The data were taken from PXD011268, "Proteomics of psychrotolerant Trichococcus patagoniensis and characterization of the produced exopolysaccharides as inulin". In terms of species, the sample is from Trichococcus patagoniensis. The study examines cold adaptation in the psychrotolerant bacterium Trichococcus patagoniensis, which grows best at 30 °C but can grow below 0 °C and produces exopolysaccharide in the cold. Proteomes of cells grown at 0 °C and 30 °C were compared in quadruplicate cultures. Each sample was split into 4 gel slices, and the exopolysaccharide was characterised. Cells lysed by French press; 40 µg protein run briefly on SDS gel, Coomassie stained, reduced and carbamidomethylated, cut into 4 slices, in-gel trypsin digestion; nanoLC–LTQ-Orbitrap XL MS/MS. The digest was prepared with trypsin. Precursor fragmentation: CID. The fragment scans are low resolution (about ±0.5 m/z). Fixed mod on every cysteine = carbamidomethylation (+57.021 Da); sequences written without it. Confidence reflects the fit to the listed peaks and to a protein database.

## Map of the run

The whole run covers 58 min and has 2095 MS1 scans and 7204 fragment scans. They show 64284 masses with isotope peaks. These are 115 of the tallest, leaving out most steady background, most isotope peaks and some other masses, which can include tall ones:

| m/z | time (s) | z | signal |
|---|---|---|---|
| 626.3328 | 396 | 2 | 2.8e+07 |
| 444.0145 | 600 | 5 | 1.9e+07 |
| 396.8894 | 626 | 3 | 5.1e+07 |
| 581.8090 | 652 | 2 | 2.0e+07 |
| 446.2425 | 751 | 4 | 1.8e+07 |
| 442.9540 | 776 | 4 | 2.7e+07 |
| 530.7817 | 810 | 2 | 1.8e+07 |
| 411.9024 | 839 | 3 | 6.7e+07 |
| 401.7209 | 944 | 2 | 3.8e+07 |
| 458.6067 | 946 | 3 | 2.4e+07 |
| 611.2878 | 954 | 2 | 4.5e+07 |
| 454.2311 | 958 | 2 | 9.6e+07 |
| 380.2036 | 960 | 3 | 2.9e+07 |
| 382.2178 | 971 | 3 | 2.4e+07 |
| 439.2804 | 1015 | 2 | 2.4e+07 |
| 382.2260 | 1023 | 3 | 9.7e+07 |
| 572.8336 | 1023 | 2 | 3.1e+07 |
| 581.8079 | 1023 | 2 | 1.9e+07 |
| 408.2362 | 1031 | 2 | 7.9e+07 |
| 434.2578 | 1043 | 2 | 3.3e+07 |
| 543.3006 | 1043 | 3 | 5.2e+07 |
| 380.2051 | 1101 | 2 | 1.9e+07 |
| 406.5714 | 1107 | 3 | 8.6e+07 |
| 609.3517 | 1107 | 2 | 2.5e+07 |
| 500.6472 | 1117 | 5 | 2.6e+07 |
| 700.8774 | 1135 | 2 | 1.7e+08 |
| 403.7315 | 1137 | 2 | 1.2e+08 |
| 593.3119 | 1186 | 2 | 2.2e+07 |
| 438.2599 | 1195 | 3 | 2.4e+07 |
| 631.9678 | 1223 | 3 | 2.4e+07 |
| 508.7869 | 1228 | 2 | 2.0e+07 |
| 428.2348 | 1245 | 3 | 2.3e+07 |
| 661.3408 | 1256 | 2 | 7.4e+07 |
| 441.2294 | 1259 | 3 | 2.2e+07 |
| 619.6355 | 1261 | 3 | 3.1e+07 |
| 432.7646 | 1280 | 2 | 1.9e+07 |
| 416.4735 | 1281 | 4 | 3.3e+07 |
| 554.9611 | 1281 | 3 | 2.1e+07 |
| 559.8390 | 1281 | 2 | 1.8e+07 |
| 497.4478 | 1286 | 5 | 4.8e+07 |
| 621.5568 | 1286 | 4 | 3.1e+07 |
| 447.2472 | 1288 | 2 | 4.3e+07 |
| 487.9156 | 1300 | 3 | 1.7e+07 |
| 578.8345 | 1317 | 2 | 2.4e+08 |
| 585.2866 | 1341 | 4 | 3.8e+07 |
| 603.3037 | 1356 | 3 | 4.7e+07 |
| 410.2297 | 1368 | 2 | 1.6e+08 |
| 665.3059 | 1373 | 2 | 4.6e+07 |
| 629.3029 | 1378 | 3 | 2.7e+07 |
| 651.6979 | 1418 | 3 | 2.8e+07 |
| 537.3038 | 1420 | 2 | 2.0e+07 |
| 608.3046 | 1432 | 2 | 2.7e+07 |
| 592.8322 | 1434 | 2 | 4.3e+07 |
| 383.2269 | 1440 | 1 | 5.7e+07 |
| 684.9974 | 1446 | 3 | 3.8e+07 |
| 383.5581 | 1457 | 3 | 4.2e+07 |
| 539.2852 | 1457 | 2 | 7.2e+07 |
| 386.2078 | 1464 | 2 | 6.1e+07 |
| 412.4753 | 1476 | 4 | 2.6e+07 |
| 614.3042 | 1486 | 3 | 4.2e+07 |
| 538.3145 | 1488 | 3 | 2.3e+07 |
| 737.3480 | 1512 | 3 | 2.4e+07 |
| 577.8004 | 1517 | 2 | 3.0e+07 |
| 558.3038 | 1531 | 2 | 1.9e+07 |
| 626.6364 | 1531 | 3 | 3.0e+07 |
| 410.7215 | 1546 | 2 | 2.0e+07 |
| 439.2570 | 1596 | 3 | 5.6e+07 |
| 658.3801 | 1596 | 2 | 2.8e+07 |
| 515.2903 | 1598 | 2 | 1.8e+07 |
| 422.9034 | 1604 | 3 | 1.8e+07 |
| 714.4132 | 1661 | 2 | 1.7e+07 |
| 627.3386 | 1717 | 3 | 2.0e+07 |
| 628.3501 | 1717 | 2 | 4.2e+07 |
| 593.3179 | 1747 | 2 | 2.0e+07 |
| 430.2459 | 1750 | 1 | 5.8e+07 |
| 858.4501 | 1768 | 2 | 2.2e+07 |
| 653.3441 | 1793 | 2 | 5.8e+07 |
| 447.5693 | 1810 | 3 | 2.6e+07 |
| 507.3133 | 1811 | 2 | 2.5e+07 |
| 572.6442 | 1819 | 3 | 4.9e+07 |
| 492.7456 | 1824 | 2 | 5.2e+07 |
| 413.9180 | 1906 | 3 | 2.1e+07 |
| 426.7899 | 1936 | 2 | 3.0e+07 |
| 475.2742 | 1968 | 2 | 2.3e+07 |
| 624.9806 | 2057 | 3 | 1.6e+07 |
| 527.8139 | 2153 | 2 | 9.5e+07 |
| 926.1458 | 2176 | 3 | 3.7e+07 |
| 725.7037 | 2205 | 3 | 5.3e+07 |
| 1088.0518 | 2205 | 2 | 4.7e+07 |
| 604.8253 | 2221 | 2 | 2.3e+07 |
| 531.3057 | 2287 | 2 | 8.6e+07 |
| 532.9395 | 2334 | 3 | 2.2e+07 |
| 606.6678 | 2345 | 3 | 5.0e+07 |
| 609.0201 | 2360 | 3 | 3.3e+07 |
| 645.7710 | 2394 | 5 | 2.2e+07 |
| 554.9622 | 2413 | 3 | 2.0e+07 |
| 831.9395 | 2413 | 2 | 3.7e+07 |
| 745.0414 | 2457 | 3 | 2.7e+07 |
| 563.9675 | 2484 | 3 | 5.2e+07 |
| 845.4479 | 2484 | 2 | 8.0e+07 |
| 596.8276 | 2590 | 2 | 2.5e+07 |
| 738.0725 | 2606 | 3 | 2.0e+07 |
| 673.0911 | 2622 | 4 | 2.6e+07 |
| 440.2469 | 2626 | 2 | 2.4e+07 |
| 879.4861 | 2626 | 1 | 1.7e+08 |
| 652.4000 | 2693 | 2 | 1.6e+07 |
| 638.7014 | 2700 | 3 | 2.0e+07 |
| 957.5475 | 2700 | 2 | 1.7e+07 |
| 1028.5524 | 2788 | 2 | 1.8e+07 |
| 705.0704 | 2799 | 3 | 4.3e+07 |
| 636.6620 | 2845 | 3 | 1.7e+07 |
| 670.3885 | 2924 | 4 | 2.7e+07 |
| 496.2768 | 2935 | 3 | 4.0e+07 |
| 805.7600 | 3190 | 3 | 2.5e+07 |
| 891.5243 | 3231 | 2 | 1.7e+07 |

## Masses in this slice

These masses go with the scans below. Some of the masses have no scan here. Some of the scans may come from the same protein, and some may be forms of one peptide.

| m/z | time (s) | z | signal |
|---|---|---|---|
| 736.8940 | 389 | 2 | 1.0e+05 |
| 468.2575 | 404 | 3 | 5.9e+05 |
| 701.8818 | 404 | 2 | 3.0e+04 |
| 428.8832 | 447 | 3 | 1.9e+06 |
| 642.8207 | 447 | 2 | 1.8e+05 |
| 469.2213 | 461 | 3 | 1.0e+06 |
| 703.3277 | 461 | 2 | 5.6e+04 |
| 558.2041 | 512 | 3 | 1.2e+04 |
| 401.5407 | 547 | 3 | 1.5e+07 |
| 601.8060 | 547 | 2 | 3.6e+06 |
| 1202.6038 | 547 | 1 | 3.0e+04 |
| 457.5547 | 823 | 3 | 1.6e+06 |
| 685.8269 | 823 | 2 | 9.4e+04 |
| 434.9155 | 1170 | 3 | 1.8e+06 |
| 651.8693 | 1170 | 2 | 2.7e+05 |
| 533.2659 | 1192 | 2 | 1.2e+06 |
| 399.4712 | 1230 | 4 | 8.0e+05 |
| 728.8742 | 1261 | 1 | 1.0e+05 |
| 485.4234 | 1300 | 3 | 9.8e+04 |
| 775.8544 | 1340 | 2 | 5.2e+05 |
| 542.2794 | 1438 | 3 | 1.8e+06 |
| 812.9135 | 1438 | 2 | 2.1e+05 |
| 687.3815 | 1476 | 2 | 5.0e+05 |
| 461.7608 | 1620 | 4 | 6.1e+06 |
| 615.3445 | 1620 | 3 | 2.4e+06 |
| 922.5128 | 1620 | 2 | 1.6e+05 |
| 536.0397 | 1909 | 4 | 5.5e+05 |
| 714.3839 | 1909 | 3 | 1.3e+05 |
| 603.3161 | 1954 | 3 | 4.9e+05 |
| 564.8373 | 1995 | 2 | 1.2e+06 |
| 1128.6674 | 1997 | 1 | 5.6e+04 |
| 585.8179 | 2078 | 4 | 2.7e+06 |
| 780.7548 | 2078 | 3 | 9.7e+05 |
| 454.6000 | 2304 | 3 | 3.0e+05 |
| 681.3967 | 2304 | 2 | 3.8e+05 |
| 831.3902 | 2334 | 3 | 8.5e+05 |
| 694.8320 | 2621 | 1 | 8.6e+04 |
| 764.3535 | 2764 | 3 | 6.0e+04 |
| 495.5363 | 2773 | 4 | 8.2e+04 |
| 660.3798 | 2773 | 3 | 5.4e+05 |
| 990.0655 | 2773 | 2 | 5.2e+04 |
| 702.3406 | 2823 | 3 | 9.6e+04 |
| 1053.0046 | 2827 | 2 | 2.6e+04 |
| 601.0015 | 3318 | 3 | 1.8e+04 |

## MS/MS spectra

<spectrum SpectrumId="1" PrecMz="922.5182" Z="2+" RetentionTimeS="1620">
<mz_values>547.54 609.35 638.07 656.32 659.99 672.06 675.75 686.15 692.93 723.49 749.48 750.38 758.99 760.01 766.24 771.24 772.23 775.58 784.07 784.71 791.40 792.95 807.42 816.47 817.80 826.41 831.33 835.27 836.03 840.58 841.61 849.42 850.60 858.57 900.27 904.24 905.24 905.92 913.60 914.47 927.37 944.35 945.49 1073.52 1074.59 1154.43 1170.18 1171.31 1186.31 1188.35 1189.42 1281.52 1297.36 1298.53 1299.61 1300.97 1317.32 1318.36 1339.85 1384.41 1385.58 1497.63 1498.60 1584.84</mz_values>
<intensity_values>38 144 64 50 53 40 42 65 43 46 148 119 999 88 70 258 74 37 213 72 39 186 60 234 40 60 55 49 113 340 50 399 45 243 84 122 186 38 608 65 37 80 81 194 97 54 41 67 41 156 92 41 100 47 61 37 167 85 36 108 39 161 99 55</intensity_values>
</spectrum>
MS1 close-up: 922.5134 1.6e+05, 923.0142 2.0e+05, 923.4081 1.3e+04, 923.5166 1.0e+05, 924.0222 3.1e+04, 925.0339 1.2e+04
Labelled peaks:
y8: 944.35
y9: 1073.52
y10: 1188.35
y11: 1317.32
y13^2+: 758.99
b6: 656.32
b7: 771.24
b8: 900.27
b11: 1297.36
b12: 1384.41
b13: 1497.63
b14^2+: 792.95
b15^2+: 849.42
y8-17: 927.37
y11-18: 1299.61
b6-18: 638.07
y7 or y14^2+: 816.47
precursor-18^2+: 913.60
b7 M+1: 772.23
y9 M+1: 1074.59
y10 M+1: 1189.42
b11 M+1: 1298.53
y11 M+1: 1318.36
b12 M+1: 1385.58
b13 M+1: 1498.60
First choice: VLDAKEDEQRLSLSIK, 99%

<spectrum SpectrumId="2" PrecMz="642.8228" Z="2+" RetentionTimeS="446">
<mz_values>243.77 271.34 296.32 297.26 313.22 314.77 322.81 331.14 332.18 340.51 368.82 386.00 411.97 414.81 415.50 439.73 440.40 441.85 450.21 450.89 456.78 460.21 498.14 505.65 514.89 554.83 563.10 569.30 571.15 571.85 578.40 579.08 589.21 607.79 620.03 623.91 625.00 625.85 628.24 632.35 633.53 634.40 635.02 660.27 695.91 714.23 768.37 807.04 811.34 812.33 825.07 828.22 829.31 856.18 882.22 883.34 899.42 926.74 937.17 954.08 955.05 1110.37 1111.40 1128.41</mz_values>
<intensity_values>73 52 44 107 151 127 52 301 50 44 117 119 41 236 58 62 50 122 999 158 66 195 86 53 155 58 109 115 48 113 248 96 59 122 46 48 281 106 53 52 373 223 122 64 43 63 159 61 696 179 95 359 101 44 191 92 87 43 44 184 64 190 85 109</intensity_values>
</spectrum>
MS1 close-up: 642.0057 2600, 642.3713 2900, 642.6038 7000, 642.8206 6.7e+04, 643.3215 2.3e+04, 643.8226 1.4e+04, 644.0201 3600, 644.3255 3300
Labelled peaks:
y2: 331.14
y3: 460.21
y4: 589.21
y5: 660.27
y7: 828.22
y7^2+: 414.81
y8: 899.42
y8^2+: 450.21
y9^2+: 514.89
y10^2+: 571.85
b4: 386.00
b7: 625.00
b9: 825.07
b10: 954.08
b11: 1110.37
y4-18: 571.15
y6-17: 714.23
y7-17: 811.34
y8-17: 882.22
b4-17: 368.82
b10-17: 937.17
precursor-18^2+: 633.53
b7 M+1: 625.85
y7-17 M+1: 812.33
y7 M+1: 829.31
y8-17 M+1: 883.34
b10 M+1: 955.05
b11 M+1: 1111.40
First choice: AANEAPAAEERR, 99%

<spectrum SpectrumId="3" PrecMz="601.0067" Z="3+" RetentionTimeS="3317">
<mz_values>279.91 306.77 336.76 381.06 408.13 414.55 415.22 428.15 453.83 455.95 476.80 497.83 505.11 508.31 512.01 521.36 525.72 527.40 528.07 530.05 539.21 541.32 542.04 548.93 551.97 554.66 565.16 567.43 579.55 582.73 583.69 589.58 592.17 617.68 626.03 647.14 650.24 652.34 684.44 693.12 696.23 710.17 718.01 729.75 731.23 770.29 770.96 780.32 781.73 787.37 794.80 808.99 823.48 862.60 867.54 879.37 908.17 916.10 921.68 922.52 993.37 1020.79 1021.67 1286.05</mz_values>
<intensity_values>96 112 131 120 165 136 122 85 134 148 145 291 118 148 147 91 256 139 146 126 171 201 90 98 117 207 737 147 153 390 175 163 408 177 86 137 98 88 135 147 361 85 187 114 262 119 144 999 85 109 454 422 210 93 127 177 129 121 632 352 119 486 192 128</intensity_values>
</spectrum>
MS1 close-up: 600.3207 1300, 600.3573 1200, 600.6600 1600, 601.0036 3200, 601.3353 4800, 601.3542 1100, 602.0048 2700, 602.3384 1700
Labelled peaks:
y4: 508.31
y5: 565.16
y6: 693.12
y7: 780.32
y8: 879.37
y11^2+: 617.68
y14^2+: 794.80
b5: 567.43
b6: 696.23
First choice: VLQIIELLVSQGGEM(+15.99)R, 99%

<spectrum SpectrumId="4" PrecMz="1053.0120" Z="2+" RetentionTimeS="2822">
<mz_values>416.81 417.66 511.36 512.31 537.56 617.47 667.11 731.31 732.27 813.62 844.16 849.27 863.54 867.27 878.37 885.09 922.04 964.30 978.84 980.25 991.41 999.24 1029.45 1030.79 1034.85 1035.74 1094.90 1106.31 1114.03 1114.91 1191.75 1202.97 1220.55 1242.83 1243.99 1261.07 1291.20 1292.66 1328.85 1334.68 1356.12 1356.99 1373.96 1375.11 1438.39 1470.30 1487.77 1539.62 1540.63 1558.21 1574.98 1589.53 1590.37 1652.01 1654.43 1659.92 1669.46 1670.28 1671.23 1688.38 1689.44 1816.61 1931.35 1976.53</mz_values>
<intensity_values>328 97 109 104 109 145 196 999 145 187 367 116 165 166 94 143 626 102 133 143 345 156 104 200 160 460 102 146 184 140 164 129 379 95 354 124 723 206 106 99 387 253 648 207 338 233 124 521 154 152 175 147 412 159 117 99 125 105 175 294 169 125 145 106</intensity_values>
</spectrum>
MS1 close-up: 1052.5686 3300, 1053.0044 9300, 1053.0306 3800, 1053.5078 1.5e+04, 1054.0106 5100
Labelled peaks:
y3: 416.81
y6: 731.31
y7: 844.16
y8: 991.41
y9: 1106.31
y10: 1220.55
y11: 1291.20
y12: 1438.39
y13: 1539.62
y15^2+: 878.37
y16^2+: 922.04
b6: 667.11
b8: 885.09
b9: 999.24
b10: 1114.03
b11: 1261.07
b15: 1688.38
b16: 1816.61
b8-18: 867.27
b13-18: 1470.30
y3 M+1: 417.66
y6 M+1: 732.27
b10 M+1: 1114.91
y13 M+1: 1540.63
b15 M+1: 1689.44
First choice: YVSSETFANDFINSIQNR, 99%

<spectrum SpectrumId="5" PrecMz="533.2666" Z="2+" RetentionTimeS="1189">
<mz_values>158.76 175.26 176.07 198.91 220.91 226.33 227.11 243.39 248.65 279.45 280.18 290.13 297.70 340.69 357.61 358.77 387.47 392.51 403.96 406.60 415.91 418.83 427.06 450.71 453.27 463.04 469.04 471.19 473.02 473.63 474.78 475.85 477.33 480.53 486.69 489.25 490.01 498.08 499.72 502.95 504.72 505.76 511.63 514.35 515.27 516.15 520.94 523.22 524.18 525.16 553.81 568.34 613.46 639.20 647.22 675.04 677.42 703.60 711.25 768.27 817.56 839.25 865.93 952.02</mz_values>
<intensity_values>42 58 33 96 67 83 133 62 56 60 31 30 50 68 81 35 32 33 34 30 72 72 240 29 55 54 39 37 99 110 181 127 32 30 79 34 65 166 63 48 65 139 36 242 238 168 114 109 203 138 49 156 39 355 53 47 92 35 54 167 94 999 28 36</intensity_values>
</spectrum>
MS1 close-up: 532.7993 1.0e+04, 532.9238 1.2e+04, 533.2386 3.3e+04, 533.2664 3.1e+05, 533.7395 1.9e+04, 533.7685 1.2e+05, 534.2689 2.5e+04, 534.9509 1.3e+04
Labelled peaks:
y2: 290.13
y3: 453.27
y4: 568.34
y5: 639.20
y6: 768.27
y7: 839.25
b2: 227.11
b4: 427.06
b5: 498.08
b3-18: 280.18
precursor-18^2+: 524.18
First choice: LLAEADYDR, 99%

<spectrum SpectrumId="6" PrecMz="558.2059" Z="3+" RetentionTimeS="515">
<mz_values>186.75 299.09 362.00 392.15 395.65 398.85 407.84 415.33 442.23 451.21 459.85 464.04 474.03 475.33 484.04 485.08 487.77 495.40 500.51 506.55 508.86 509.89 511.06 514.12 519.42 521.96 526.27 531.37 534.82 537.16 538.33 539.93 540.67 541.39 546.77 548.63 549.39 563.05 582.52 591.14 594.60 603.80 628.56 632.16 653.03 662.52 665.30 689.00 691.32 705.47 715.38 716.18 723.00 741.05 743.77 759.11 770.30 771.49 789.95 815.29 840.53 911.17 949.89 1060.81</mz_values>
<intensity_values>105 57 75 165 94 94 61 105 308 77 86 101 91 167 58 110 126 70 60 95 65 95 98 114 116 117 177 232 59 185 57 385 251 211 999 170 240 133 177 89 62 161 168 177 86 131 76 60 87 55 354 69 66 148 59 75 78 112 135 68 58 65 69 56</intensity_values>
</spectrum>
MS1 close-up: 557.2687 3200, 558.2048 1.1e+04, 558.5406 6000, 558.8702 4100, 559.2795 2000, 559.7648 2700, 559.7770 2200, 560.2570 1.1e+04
Labelled peaks:
y3: 392.15
y5: 563.05
y6: 723.00
y6^2+: 362.00
y7^2+: 442.23
y8^2+: 506.55
y9^2+: 534.82
b7: 789.95
b7^2+: 395.65
b8^2+: 475.33
b9-18^2+: 546.77
b11-18^2+: 632.16
First choice: LCNESGECCGNGCR, 90%

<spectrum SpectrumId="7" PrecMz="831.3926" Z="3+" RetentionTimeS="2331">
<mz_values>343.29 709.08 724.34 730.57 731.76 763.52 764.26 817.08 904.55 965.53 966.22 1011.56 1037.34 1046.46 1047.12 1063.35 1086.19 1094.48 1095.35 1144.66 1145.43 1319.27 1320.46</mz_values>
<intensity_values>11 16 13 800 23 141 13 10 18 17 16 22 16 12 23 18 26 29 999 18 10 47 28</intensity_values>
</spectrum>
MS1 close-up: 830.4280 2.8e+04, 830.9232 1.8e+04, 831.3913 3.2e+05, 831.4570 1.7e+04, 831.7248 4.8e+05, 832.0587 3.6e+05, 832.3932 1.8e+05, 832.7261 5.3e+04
Labelled peaks:
y19^2+: 1095.35
y19^3+: 730.57
y20^3+: 763.52
y19-18^2+: 1086.19
First choice: GFVPASM(+15.99)VEDHFVEDFSSYKGK, 60%

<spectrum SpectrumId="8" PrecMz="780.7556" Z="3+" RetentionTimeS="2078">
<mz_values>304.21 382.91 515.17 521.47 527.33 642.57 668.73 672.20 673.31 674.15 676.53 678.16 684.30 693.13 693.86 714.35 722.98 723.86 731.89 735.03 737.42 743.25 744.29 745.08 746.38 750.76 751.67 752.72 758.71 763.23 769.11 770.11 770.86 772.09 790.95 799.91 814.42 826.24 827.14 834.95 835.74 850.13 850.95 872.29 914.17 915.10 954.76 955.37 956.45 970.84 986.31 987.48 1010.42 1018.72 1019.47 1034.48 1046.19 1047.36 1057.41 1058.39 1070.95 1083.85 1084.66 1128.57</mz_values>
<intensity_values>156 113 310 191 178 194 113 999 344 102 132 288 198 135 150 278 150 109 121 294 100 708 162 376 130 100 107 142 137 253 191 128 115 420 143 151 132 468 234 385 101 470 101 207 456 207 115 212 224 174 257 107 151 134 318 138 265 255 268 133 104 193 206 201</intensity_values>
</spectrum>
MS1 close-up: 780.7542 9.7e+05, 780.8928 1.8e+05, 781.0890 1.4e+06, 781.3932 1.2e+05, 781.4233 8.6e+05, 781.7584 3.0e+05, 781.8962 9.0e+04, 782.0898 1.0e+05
Labelled peaks:
y6: 672.20
y7: 743.25
y8: 872.29
y9: 986.31
y10: 1057.41
y13^2+: 693.13
y15^2+: 814.42
y16^2+: 850.13
y17^2+: 914.17
y20^2+: 1070.95
b9: 955.37
b14^2+: 735.03
b16^2+: 834.95
b19^2+: 954.76
b20^2+: 1019.47
y6 M+1: 673.31
y7 M+1: 744.29
y9 M+1: 987.48
y10 M+1: 1058.39
First choice: LSLSIKALEEKAANEAPAAEER, 99%

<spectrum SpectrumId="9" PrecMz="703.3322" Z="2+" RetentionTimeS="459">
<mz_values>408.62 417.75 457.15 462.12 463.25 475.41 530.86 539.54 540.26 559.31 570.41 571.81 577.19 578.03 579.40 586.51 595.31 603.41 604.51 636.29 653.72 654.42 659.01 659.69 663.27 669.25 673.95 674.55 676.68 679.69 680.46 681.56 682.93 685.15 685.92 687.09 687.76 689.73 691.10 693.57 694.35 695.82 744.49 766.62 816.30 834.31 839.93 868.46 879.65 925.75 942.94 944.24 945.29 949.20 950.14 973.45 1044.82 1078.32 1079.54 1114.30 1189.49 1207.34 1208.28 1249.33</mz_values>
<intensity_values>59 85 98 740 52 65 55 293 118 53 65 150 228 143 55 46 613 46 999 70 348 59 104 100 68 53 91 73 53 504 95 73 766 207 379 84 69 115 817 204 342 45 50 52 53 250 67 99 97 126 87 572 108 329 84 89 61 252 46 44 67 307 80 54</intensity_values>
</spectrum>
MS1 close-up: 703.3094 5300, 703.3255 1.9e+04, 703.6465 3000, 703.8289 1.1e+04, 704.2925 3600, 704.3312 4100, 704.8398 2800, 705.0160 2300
Labelled peaks:
y4: 462.12
y5: 577.19
y7: 834.31
y7^2+: 417.75
y8: 949.20
y9: 1078.32
y9^2+: 539.54
y10: 1207.34
y10^2+: 604.51
y11^2+: 653.72
b4: 457.15
b8: 944.24
y7-18: 816.30
y10-18: 1189.49
precursor-18^2+: 694.35
y4 M+1: 463.25
b8 M+1: 945.29
y8 M+1: 950.14
y10 M+1: 1208.28
First choice: VVEEDEKDTGER, 99%

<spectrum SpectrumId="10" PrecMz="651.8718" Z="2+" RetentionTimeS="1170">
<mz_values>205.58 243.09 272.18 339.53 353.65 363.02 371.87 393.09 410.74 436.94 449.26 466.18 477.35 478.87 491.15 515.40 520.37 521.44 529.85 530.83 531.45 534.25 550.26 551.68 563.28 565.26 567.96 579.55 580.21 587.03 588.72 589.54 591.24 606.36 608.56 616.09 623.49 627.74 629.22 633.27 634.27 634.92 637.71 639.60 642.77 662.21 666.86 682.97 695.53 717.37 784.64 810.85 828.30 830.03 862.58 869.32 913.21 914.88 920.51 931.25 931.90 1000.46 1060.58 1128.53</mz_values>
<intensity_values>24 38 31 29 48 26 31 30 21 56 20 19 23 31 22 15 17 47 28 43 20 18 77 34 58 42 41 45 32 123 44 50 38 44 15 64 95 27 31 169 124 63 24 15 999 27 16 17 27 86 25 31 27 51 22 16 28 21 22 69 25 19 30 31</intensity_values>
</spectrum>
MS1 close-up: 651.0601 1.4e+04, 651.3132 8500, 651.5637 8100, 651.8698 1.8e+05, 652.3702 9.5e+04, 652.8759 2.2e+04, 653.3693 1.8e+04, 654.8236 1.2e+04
Labelled peaks:
y6: 717.37
y9: 1060.58
b2: 243.09
b7: 828.30
precursor-18^2+: 642.77
First choice: EIETIQNSLKK, 99%

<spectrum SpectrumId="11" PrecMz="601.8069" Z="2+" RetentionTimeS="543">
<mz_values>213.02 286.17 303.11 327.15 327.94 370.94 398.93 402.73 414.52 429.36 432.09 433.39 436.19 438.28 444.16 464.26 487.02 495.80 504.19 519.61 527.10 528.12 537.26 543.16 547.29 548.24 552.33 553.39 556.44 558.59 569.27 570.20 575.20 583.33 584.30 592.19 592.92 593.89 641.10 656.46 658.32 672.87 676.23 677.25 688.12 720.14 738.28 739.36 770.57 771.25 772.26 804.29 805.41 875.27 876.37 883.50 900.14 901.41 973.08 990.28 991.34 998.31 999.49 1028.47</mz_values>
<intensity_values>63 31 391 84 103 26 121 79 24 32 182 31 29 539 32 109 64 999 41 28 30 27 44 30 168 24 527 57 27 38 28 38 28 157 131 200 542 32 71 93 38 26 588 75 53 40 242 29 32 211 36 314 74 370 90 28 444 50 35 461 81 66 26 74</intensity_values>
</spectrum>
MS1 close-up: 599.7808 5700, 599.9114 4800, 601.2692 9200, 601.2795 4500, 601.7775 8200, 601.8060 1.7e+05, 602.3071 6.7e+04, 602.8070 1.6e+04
Compared with scan 1, the neutral mass is about 641.42 Da lighter. Recurring here: that scan's b6, b7 and b8. Moved by the same mass, divided by the ion's charge: that scan's y8 to 303.11 (y2 here), y9 to 432.09 (y3 here), y10 to 547.29 (y4 here), y11 to 676.23 (y5 here), y13^2+ to 438.28 (y7^2+ here).
Labelled peaks:
y2: 303.11
y3: 432.09
y4: 547.29
y5: 676.23
y6: 804.29
y7: 875.27
y7^2+: 438.28
y8: 990.28
y8^2+: 495.80
y9^2+: 552.33
b2: 213.02
b3: 327.94
b4: 398.93
b5: 527.10
b6: 656.46
b7: 771.25
b8: 900.14
b9: 1028.47
precursor-18^2+: 592.92
y4 M+1: 548.24
y5 M+1: 677.25
b7 M+1: 772.26
y6 M+1: 805.41
y7 M+1: 876.37
y8 M+1: 991.34
First choice: VLDAKEDEQR, 99%

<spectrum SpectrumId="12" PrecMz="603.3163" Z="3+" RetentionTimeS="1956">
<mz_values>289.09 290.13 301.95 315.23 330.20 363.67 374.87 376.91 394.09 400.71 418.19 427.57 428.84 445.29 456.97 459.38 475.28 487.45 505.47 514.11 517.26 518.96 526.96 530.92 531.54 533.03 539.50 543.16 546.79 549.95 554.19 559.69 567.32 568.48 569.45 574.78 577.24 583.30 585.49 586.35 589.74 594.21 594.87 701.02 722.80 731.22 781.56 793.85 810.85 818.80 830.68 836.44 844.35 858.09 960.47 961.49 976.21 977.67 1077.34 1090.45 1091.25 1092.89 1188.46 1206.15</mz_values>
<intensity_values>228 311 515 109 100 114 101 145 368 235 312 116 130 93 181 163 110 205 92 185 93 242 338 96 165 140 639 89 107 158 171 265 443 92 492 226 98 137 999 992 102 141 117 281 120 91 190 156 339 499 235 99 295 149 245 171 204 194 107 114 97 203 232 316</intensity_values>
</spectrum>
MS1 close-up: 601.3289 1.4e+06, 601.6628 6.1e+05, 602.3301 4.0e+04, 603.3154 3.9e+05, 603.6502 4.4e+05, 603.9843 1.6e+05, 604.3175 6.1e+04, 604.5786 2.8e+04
Labelled peaks:
y2: 289.09
y3: 418.19
y5^2+: 301.95
y6: 731.22
y7: 844.35
y8^2+: 487.45
y13^2+: 781.56
b9^2+: 539.50
b10-18^2+: 594.87
First choice: VM(+15.99)TFKIVELEPSENR, 99%

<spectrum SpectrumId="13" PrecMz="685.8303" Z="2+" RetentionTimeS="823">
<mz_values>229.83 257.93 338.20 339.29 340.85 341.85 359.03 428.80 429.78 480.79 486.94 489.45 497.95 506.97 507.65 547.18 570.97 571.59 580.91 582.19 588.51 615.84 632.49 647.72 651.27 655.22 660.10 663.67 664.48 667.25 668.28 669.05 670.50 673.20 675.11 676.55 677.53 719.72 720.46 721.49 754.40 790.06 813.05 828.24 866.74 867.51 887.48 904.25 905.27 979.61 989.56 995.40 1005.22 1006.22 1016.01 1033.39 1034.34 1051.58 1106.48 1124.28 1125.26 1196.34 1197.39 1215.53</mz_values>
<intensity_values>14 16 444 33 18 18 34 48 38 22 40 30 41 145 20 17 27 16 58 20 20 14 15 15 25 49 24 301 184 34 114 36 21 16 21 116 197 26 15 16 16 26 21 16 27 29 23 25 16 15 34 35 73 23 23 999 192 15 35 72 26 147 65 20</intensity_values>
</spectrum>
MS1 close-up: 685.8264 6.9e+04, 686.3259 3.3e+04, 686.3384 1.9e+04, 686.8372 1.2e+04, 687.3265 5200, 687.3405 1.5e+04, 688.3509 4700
Labelled peaks:
y2: 338.20
y7^2+: 506.97
b3: 359.03
b4: 486.94
b6: 790.06
b7: 904.25
b8: 1033.39
b9: 1196.34
y7-17: 995.40
y8-17: 1124.28
precursor-18^2+: 676.55
precursor-17^2+: 677.53
b7 M+1: 905.27
b8 M+1: 1034.34
y8-17 M+1: 1125.26
b9 M+1: 1197.39
First choice: TQEQFRNEYR, 99%

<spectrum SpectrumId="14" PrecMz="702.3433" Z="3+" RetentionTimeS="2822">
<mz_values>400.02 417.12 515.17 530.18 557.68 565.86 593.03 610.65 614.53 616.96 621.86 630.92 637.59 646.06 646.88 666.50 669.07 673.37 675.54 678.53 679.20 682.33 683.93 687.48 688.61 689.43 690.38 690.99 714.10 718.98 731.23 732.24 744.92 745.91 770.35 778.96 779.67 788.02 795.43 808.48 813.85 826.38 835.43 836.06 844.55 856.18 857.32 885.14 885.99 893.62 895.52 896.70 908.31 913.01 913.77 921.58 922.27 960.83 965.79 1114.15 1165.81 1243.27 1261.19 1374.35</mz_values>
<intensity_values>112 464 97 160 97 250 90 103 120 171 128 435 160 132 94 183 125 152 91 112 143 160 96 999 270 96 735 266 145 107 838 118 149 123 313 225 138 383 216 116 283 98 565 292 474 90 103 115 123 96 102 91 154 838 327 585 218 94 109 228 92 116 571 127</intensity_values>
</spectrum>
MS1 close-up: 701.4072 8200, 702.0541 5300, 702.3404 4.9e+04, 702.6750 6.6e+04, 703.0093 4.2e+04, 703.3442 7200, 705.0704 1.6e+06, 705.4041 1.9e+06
Same neutral mass as scan 4, at another charge and at about the same time. Shared peaks include scan 4's b8, b10, b11, y3, y6 and y16^2+.
Labelled peaks:
y3: 417.12
y4: 530.18
y5: 616.96
y6: 731.23
y10^2+: 610.65
y11^2+: 646.06
y13^2+: 770.35
y16^2+: 921.58
b5: 565.86
b8: 885.14
b10: 1114.15
b10^2+: 557.68
b11: 1261.19
b11^2+: 630.92
b12: 1374.35
b12^2+: 687.48
b13^2+: 744.92
b14^2+: 788.02
b17^2+: 965.79
y3-17: 400.02
y6-17: 714.10
b15^2+ or y7: 844.55
y6 M+1: 732.24
First choice: YVSSETFANDFINSIQNR, 99%

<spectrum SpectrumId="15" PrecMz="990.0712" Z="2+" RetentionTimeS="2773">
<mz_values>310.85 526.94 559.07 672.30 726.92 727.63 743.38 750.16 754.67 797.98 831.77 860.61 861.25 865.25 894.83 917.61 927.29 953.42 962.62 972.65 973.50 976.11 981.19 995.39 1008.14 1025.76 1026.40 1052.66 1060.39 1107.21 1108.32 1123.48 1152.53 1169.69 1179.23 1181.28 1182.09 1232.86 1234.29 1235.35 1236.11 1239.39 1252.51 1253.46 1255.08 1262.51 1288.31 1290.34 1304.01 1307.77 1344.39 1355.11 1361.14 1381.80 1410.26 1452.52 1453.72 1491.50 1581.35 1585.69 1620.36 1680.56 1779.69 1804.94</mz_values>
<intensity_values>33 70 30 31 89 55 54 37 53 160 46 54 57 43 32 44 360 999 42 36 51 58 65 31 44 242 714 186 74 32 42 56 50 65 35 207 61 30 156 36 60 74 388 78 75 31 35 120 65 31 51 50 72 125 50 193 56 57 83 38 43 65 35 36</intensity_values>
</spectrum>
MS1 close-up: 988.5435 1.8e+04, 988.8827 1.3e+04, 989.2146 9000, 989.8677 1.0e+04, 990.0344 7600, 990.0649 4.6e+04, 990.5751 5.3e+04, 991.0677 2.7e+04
Labelled peaks:
y5: 559.07
y6: 672.30
y7: 743.38
y9: 953.42
y10: 1052.66
y11: 1181.28
y12: 1252.51
y13: 1381.80
y14: 1452.52
y17: 1779.69
b8: 797.98
b9: 927.29
b10: 1026.40
b11: 1123.48
b15: 1491.50
b18: 1804.94
b13-17: 1290.34
y14^2+ or b7: 726.92
y11 M+1: 1182.09
y12 M+1: 1253.46
First choice: AKVVEAEAEVPLALAEALR, 99%

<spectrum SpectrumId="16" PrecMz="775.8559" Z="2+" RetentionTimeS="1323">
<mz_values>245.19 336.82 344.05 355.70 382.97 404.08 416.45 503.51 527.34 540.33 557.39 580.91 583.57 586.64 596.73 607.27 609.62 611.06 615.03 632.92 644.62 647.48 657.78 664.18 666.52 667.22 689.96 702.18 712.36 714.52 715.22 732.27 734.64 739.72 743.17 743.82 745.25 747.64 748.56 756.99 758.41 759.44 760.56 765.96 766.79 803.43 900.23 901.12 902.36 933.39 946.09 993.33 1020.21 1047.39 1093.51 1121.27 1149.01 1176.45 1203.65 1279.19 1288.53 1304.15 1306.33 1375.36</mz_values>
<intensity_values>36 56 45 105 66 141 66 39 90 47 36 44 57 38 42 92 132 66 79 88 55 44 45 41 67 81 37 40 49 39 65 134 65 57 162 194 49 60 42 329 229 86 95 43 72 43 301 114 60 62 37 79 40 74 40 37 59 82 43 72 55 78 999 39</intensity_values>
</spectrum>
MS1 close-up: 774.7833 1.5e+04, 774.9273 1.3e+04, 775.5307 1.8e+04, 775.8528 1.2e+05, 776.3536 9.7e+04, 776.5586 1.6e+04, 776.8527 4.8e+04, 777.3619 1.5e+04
Labelled peaks:
y6: 732.27
y7: 803.43
y8: 900.23
y9: 1047.39
y10: 1176.45
b12: 1306.33
y6-17: 715.22
b12-18: 1288.53
precursor-18^2+: 766.79
y8 M+1: 901.12
First choice: SSISEFPADRSEPE, 99%

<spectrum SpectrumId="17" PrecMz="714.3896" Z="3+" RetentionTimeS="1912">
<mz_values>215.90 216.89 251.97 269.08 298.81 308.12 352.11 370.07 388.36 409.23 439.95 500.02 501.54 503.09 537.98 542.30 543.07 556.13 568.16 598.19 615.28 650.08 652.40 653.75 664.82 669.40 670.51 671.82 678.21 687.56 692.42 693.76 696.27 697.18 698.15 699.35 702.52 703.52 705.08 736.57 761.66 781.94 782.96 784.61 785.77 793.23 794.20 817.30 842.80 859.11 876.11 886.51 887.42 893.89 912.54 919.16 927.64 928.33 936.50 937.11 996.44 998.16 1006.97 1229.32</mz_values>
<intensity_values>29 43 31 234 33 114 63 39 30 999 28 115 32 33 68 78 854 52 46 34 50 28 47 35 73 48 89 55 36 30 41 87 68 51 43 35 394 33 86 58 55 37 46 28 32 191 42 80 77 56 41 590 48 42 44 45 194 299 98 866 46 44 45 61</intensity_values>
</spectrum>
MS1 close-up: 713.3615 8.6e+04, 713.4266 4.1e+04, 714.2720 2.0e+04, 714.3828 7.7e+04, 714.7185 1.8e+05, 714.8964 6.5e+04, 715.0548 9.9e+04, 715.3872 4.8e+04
Labelled peaks:
y7: 817.30
y7^2+: 409.23
y11^2+: 615.28
y14^2+: 793.23
y15^2+: 842.80
y16^2+: 886.51
y17^2+: 937.11
y18^3+: 670.51
b2: 269.08
b5: 556.13
y9-18^2+: 500.02
y17-17^2+ or y17-18^2+: 928.33
First choice: MHTSVLENPDSISQTILKK, 99%

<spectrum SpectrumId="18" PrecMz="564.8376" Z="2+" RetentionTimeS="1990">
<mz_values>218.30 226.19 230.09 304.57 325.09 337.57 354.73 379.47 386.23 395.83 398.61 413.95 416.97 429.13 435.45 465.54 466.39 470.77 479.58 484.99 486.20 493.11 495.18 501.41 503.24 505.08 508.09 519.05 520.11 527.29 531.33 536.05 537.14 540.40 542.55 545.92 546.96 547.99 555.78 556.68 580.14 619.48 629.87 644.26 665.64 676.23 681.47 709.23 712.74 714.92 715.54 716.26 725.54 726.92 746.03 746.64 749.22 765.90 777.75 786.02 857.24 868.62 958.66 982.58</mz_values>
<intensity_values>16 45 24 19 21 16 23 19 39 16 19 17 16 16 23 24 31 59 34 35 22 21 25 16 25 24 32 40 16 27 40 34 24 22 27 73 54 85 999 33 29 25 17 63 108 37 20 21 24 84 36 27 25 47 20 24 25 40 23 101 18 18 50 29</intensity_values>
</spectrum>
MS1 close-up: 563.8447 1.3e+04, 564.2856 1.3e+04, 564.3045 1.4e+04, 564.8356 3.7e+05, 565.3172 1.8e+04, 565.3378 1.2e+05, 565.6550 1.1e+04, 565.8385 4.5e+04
Labelled peaks:
y5: 531.33
y6: 644.26
y8: 786.02
b11: 982.58
b4-18: 325.09
b7-18: 580.14
b8-18: 709.23
a5: 386.23
precursor-18^2+: 555.78
First choice: LGTAAAIEALAK, 99%

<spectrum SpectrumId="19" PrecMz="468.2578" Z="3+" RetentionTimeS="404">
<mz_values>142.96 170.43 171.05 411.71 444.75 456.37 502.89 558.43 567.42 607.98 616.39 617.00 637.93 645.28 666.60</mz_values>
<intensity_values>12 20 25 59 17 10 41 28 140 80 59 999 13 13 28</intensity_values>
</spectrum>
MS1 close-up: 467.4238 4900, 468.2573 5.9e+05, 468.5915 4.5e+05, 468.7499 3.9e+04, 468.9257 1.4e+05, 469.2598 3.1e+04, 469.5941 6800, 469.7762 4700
Labelled peaks:
y9^2+: 502.89
y10^2+: 567.42
y11^2+: 617.00
y11^3+: 411.71
y12^2+: 666.60
b2: 171.05
y10-18^2+: 558.43
y11-18^2+: 607.98
First choice: AVVETEKEANKGK, 90%

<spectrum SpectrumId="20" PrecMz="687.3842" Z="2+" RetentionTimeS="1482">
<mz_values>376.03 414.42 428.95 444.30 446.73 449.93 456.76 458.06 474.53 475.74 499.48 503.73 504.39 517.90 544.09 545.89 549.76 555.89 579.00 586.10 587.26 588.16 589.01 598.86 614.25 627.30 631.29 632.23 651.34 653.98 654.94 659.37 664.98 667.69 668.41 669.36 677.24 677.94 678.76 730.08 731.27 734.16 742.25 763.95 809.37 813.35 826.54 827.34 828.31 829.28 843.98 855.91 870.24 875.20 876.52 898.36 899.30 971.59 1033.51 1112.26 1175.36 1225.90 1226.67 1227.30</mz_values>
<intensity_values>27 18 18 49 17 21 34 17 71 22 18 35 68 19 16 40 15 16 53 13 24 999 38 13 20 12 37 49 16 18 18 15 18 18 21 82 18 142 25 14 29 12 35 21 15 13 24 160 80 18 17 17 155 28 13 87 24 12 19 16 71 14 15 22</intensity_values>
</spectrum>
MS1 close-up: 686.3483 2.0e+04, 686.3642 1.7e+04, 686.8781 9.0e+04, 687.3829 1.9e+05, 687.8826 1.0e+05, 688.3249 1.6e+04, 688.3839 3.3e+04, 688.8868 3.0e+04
Labelled peaks:
y4: 504.39
y5: 632.23
y6: 731.27
y10: 1175.36
y10^2+: 588.16
b7: 742.25
b8: 870.24
y7-17: 827.34
precursor-18^2+: 677.94
y7-17 M+1: 828.31
First choice: VVPSM(+15.99)IVQPM(+15.99)IK, 90%

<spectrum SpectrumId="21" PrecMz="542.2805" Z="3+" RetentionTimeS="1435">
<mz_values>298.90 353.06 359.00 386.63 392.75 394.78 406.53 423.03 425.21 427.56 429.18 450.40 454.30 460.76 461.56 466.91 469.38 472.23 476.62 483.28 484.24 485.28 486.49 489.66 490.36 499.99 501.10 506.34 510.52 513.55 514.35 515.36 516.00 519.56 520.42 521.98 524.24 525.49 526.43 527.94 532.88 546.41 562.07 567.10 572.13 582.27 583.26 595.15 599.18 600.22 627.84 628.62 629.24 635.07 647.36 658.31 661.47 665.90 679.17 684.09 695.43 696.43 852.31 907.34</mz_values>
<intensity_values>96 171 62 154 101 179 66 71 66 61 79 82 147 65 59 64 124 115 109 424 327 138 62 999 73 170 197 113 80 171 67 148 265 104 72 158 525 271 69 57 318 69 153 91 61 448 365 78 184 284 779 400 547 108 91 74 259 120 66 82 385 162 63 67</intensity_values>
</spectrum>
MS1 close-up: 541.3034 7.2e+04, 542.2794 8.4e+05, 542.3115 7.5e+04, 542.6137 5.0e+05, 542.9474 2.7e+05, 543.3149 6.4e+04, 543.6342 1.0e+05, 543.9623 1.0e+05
Labelled peaks:
y8: 907.34
y8^2+: 454.30
y9^2+: 489.66
y10^2+: 546.41
y11^2+: 627.84
b5: 647.36
b8^2+: 460.76
b10^2+: 562.07
b5-18: 629.24
First choice: ELQYIADSSDSLKR, 90%

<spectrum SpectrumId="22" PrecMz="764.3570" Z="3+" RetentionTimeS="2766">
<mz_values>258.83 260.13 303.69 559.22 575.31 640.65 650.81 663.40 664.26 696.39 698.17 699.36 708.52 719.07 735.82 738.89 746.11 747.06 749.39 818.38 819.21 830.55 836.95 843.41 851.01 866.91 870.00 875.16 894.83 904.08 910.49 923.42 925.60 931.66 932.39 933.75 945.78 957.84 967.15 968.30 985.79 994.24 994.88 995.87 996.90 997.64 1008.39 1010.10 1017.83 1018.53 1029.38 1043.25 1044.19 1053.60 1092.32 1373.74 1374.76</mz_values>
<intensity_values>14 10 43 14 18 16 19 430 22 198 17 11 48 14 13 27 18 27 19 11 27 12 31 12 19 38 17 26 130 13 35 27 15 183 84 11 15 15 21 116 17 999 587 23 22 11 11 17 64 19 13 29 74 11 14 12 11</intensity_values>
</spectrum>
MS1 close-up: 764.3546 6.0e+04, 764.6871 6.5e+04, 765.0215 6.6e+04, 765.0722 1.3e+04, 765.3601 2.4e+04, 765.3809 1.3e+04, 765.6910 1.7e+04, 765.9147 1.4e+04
Labelled peaks:
y7: 875.16
y14^2+: 866.91
y15^2+: 910.49
y17^2+: 994.24
y17^3+: 663.40
y18^2+: 1044.19
y18^3+: 696.39
First choice: GFVPASMVEDHFVEDFSSYK, 99%

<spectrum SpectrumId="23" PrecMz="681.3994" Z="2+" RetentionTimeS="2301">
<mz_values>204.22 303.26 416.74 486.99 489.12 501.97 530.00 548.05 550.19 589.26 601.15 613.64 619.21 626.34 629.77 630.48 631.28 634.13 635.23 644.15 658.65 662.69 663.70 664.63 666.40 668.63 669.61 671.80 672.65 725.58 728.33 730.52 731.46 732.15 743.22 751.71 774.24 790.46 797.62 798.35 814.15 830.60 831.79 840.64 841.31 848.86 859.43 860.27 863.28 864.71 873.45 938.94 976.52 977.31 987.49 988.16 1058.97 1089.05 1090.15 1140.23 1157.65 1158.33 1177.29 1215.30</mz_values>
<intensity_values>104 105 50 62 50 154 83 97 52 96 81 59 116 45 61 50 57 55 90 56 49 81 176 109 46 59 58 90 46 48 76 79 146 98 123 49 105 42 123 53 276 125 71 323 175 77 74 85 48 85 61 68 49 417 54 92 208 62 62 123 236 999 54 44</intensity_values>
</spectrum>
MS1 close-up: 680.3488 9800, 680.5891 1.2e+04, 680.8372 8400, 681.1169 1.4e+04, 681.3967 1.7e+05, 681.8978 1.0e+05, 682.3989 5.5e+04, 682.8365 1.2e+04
Labelled peaks:
y5: 501.97
y7: 743.22
y8: 814.15
y9: 977.31
y9^2+: 489.12
y11: 1177.29
y11^2+: 589.26
b5: 548.05
b6: 619.21
b7: 732.15
b8: 860.27
b9: 988.16
b11: 1158.33
b12: 1215.30
b5-18: 530.00
b6-18: 601.15
First choice: ALSIYAIQQAVGK, 99%

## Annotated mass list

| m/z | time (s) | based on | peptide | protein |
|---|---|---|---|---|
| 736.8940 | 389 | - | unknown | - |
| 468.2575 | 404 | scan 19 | AVVETEKEANKGK | SSU ribosomal protein S1P (A0A2T5ILJ9) |
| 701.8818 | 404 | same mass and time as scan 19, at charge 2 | AVVETEKEANKGK | SSU ribosomal protein S1P (A0A2T5ILJ9) |
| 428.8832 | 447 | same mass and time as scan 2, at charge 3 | AANEAPAAEERR | SSU ribosomal protein S1P (A0A2T5ILJ9) |
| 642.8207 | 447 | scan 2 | AANEAPAAEERR | SSU ribosomal protein S1P (A0A2T5ILJ9) |
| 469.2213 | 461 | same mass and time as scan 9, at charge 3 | VVEEDEKDTGER | aroB |
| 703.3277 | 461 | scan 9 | VVEEDEKDTGER | aroB |
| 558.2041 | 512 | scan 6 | LCNESGECCGNGCR | UPF0251 protein C8U37_10850 (A0A2T5IL03) |
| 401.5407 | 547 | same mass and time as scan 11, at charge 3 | VLDAKEDEQR | SSU ribosomal protein S1P (A0A2T5ILJ9) |
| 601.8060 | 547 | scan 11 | VLDAKEDEQR | SSU ribosomal protein S1P (A0A2T5ILJ9) |
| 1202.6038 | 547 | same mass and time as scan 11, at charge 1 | VLDAKEDEQR | SSU ribosomal protein S1P (A0A2T5ILJ9) |
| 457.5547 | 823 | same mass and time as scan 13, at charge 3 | TQEQFRNEYR | dnaA |
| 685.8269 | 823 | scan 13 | TQEQFRNEYR | dnaA |
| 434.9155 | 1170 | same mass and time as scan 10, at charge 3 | EIETIQNSLKK | dnaA |
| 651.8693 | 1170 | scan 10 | EIETIQNSLKK | dnaA |
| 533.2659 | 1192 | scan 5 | LLAEADYDR | V/A-type H+-transporting ATPase subunit C (A0A2T5IRG5) |
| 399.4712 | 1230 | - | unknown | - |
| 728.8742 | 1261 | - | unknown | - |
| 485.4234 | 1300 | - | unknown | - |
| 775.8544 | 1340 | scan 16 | SSISEFPADRSEPE | floA |
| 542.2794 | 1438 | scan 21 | ELQYIADSSDSLKR | Uncharacterized protein YacL (A0A2T5IJJ4) |
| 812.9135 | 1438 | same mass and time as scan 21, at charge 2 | ELQYIADSSDSLKR | Uncharacterized protein YacL (A0A2T5IJJ4) |
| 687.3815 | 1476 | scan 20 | VVPSM(+15.99)IVQPM(+15.99)IK | floA |
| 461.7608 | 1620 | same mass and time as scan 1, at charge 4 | VLDAKEDEQRLSLSIK | SSU ribosomal protein S1P (A0A2T5ILJ9) |
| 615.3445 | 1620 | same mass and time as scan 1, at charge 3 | VLDAKEDEQRLSLSIK | SSU ribosomal protein S1P (A0A2T5ILJ9) |
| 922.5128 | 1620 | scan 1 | VLDAKEDEQRLSLSIK | SSU ribosomal protein S1P (A0A2T5ILJ9) |
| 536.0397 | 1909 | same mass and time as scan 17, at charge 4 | MHTSVLENPDSISQTILKK | floA |
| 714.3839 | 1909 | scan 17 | MHTSVLENPDSISQTILKK | floA |
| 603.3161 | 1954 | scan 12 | VM(+15.99)TFKIVELEPSENR | SSU ribosomal protein S1P (A0A2T5ILJ9) |
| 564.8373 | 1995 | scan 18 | LGTAAAIEALAK | aroB |
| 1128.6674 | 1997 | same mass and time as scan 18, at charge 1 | LGTAAAIEALAK | aroB |
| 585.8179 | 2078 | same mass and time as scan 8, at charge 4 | LSLSIKALEEKAANEAPAAEER | SSU ribosomal protein S1P (A0A2T5ILJ9) |
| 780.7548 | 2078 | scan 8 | LSLSIKALEEKAANEAPAAEER | SSU ribosomal protein S1P (A0A2T5ILJ9) |
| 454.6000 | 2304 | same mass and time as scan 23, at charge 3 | ALSIYAIQQAVGK | dnaA |
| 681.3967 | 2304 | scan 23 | ALSIYAIQQAVGK | dnaA |
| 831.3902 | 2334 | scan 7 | GFVPASM(+15.99)VEDHFVEDFSSYKGK (uncertain) | SSU ribosomal protein S1P (A0A2T5ILJ9), if the peptide is right |
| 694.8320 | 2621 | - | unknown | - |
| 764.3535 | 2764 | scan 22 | GFVPASMVEDHFVEDFSSYK | SSU ribosomal protein S1P (A0A2T5ILJ9) |
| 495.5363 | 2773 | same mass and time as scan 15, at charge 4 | AKVVEAEAEVPLALAEALR | floA |
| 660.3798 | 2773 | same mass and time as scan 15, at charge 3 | AKVVEAEAEVPLALAEALR | floA |
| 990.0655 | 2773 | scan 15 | AKVVEAEAEVPLALAEALR | floA |
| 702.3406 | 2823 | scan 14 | YVSSETFANDFINSIQNR | dnaA |
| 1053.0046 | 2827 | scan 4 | YVSSETFANDFINSIQNR | dnaA |
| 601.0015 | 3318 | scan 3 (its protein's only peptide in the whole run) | VLQIIELLVSQGGEM(+15.99)R | Glycerol operon regulatory protein (A0A2T5ICQ7) (rests on one peptide) |

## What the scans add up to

- Scans 1, 2, 8, 11, 12, 19 and 22: 7 peptides of SSU ribosomal protein S1P (C8U37_10772, A0A2T5ILJ9). These scans cover residues 148-167, 170-184, 191-203 and 350-382 of its 420 residues. Scan 7 may belong here too.
- Scans 4, 10, 13, 14 and 23: 4 peptides of Chromosomal replication initiator protein DnaA (dnaA, A0A2T5IIL0). These scans cover residues 175-202, 349-361 and 433-443 of its 443 residues.
- Scans 9 and 18: 2 peptides of 3-dehydroquinate synthase (aroB, A0A2T5IN18). These scans cover residues 228-239 and 286-297 of its 357 residues.
- Scans 15, 16, 17 and 20: 4 peptides of Flotillin-like protein FloA (floA, A0A2T5IAC3). These scans cover residues 54-65, 189-207, 274-292 and 315-328 of its 328 residues.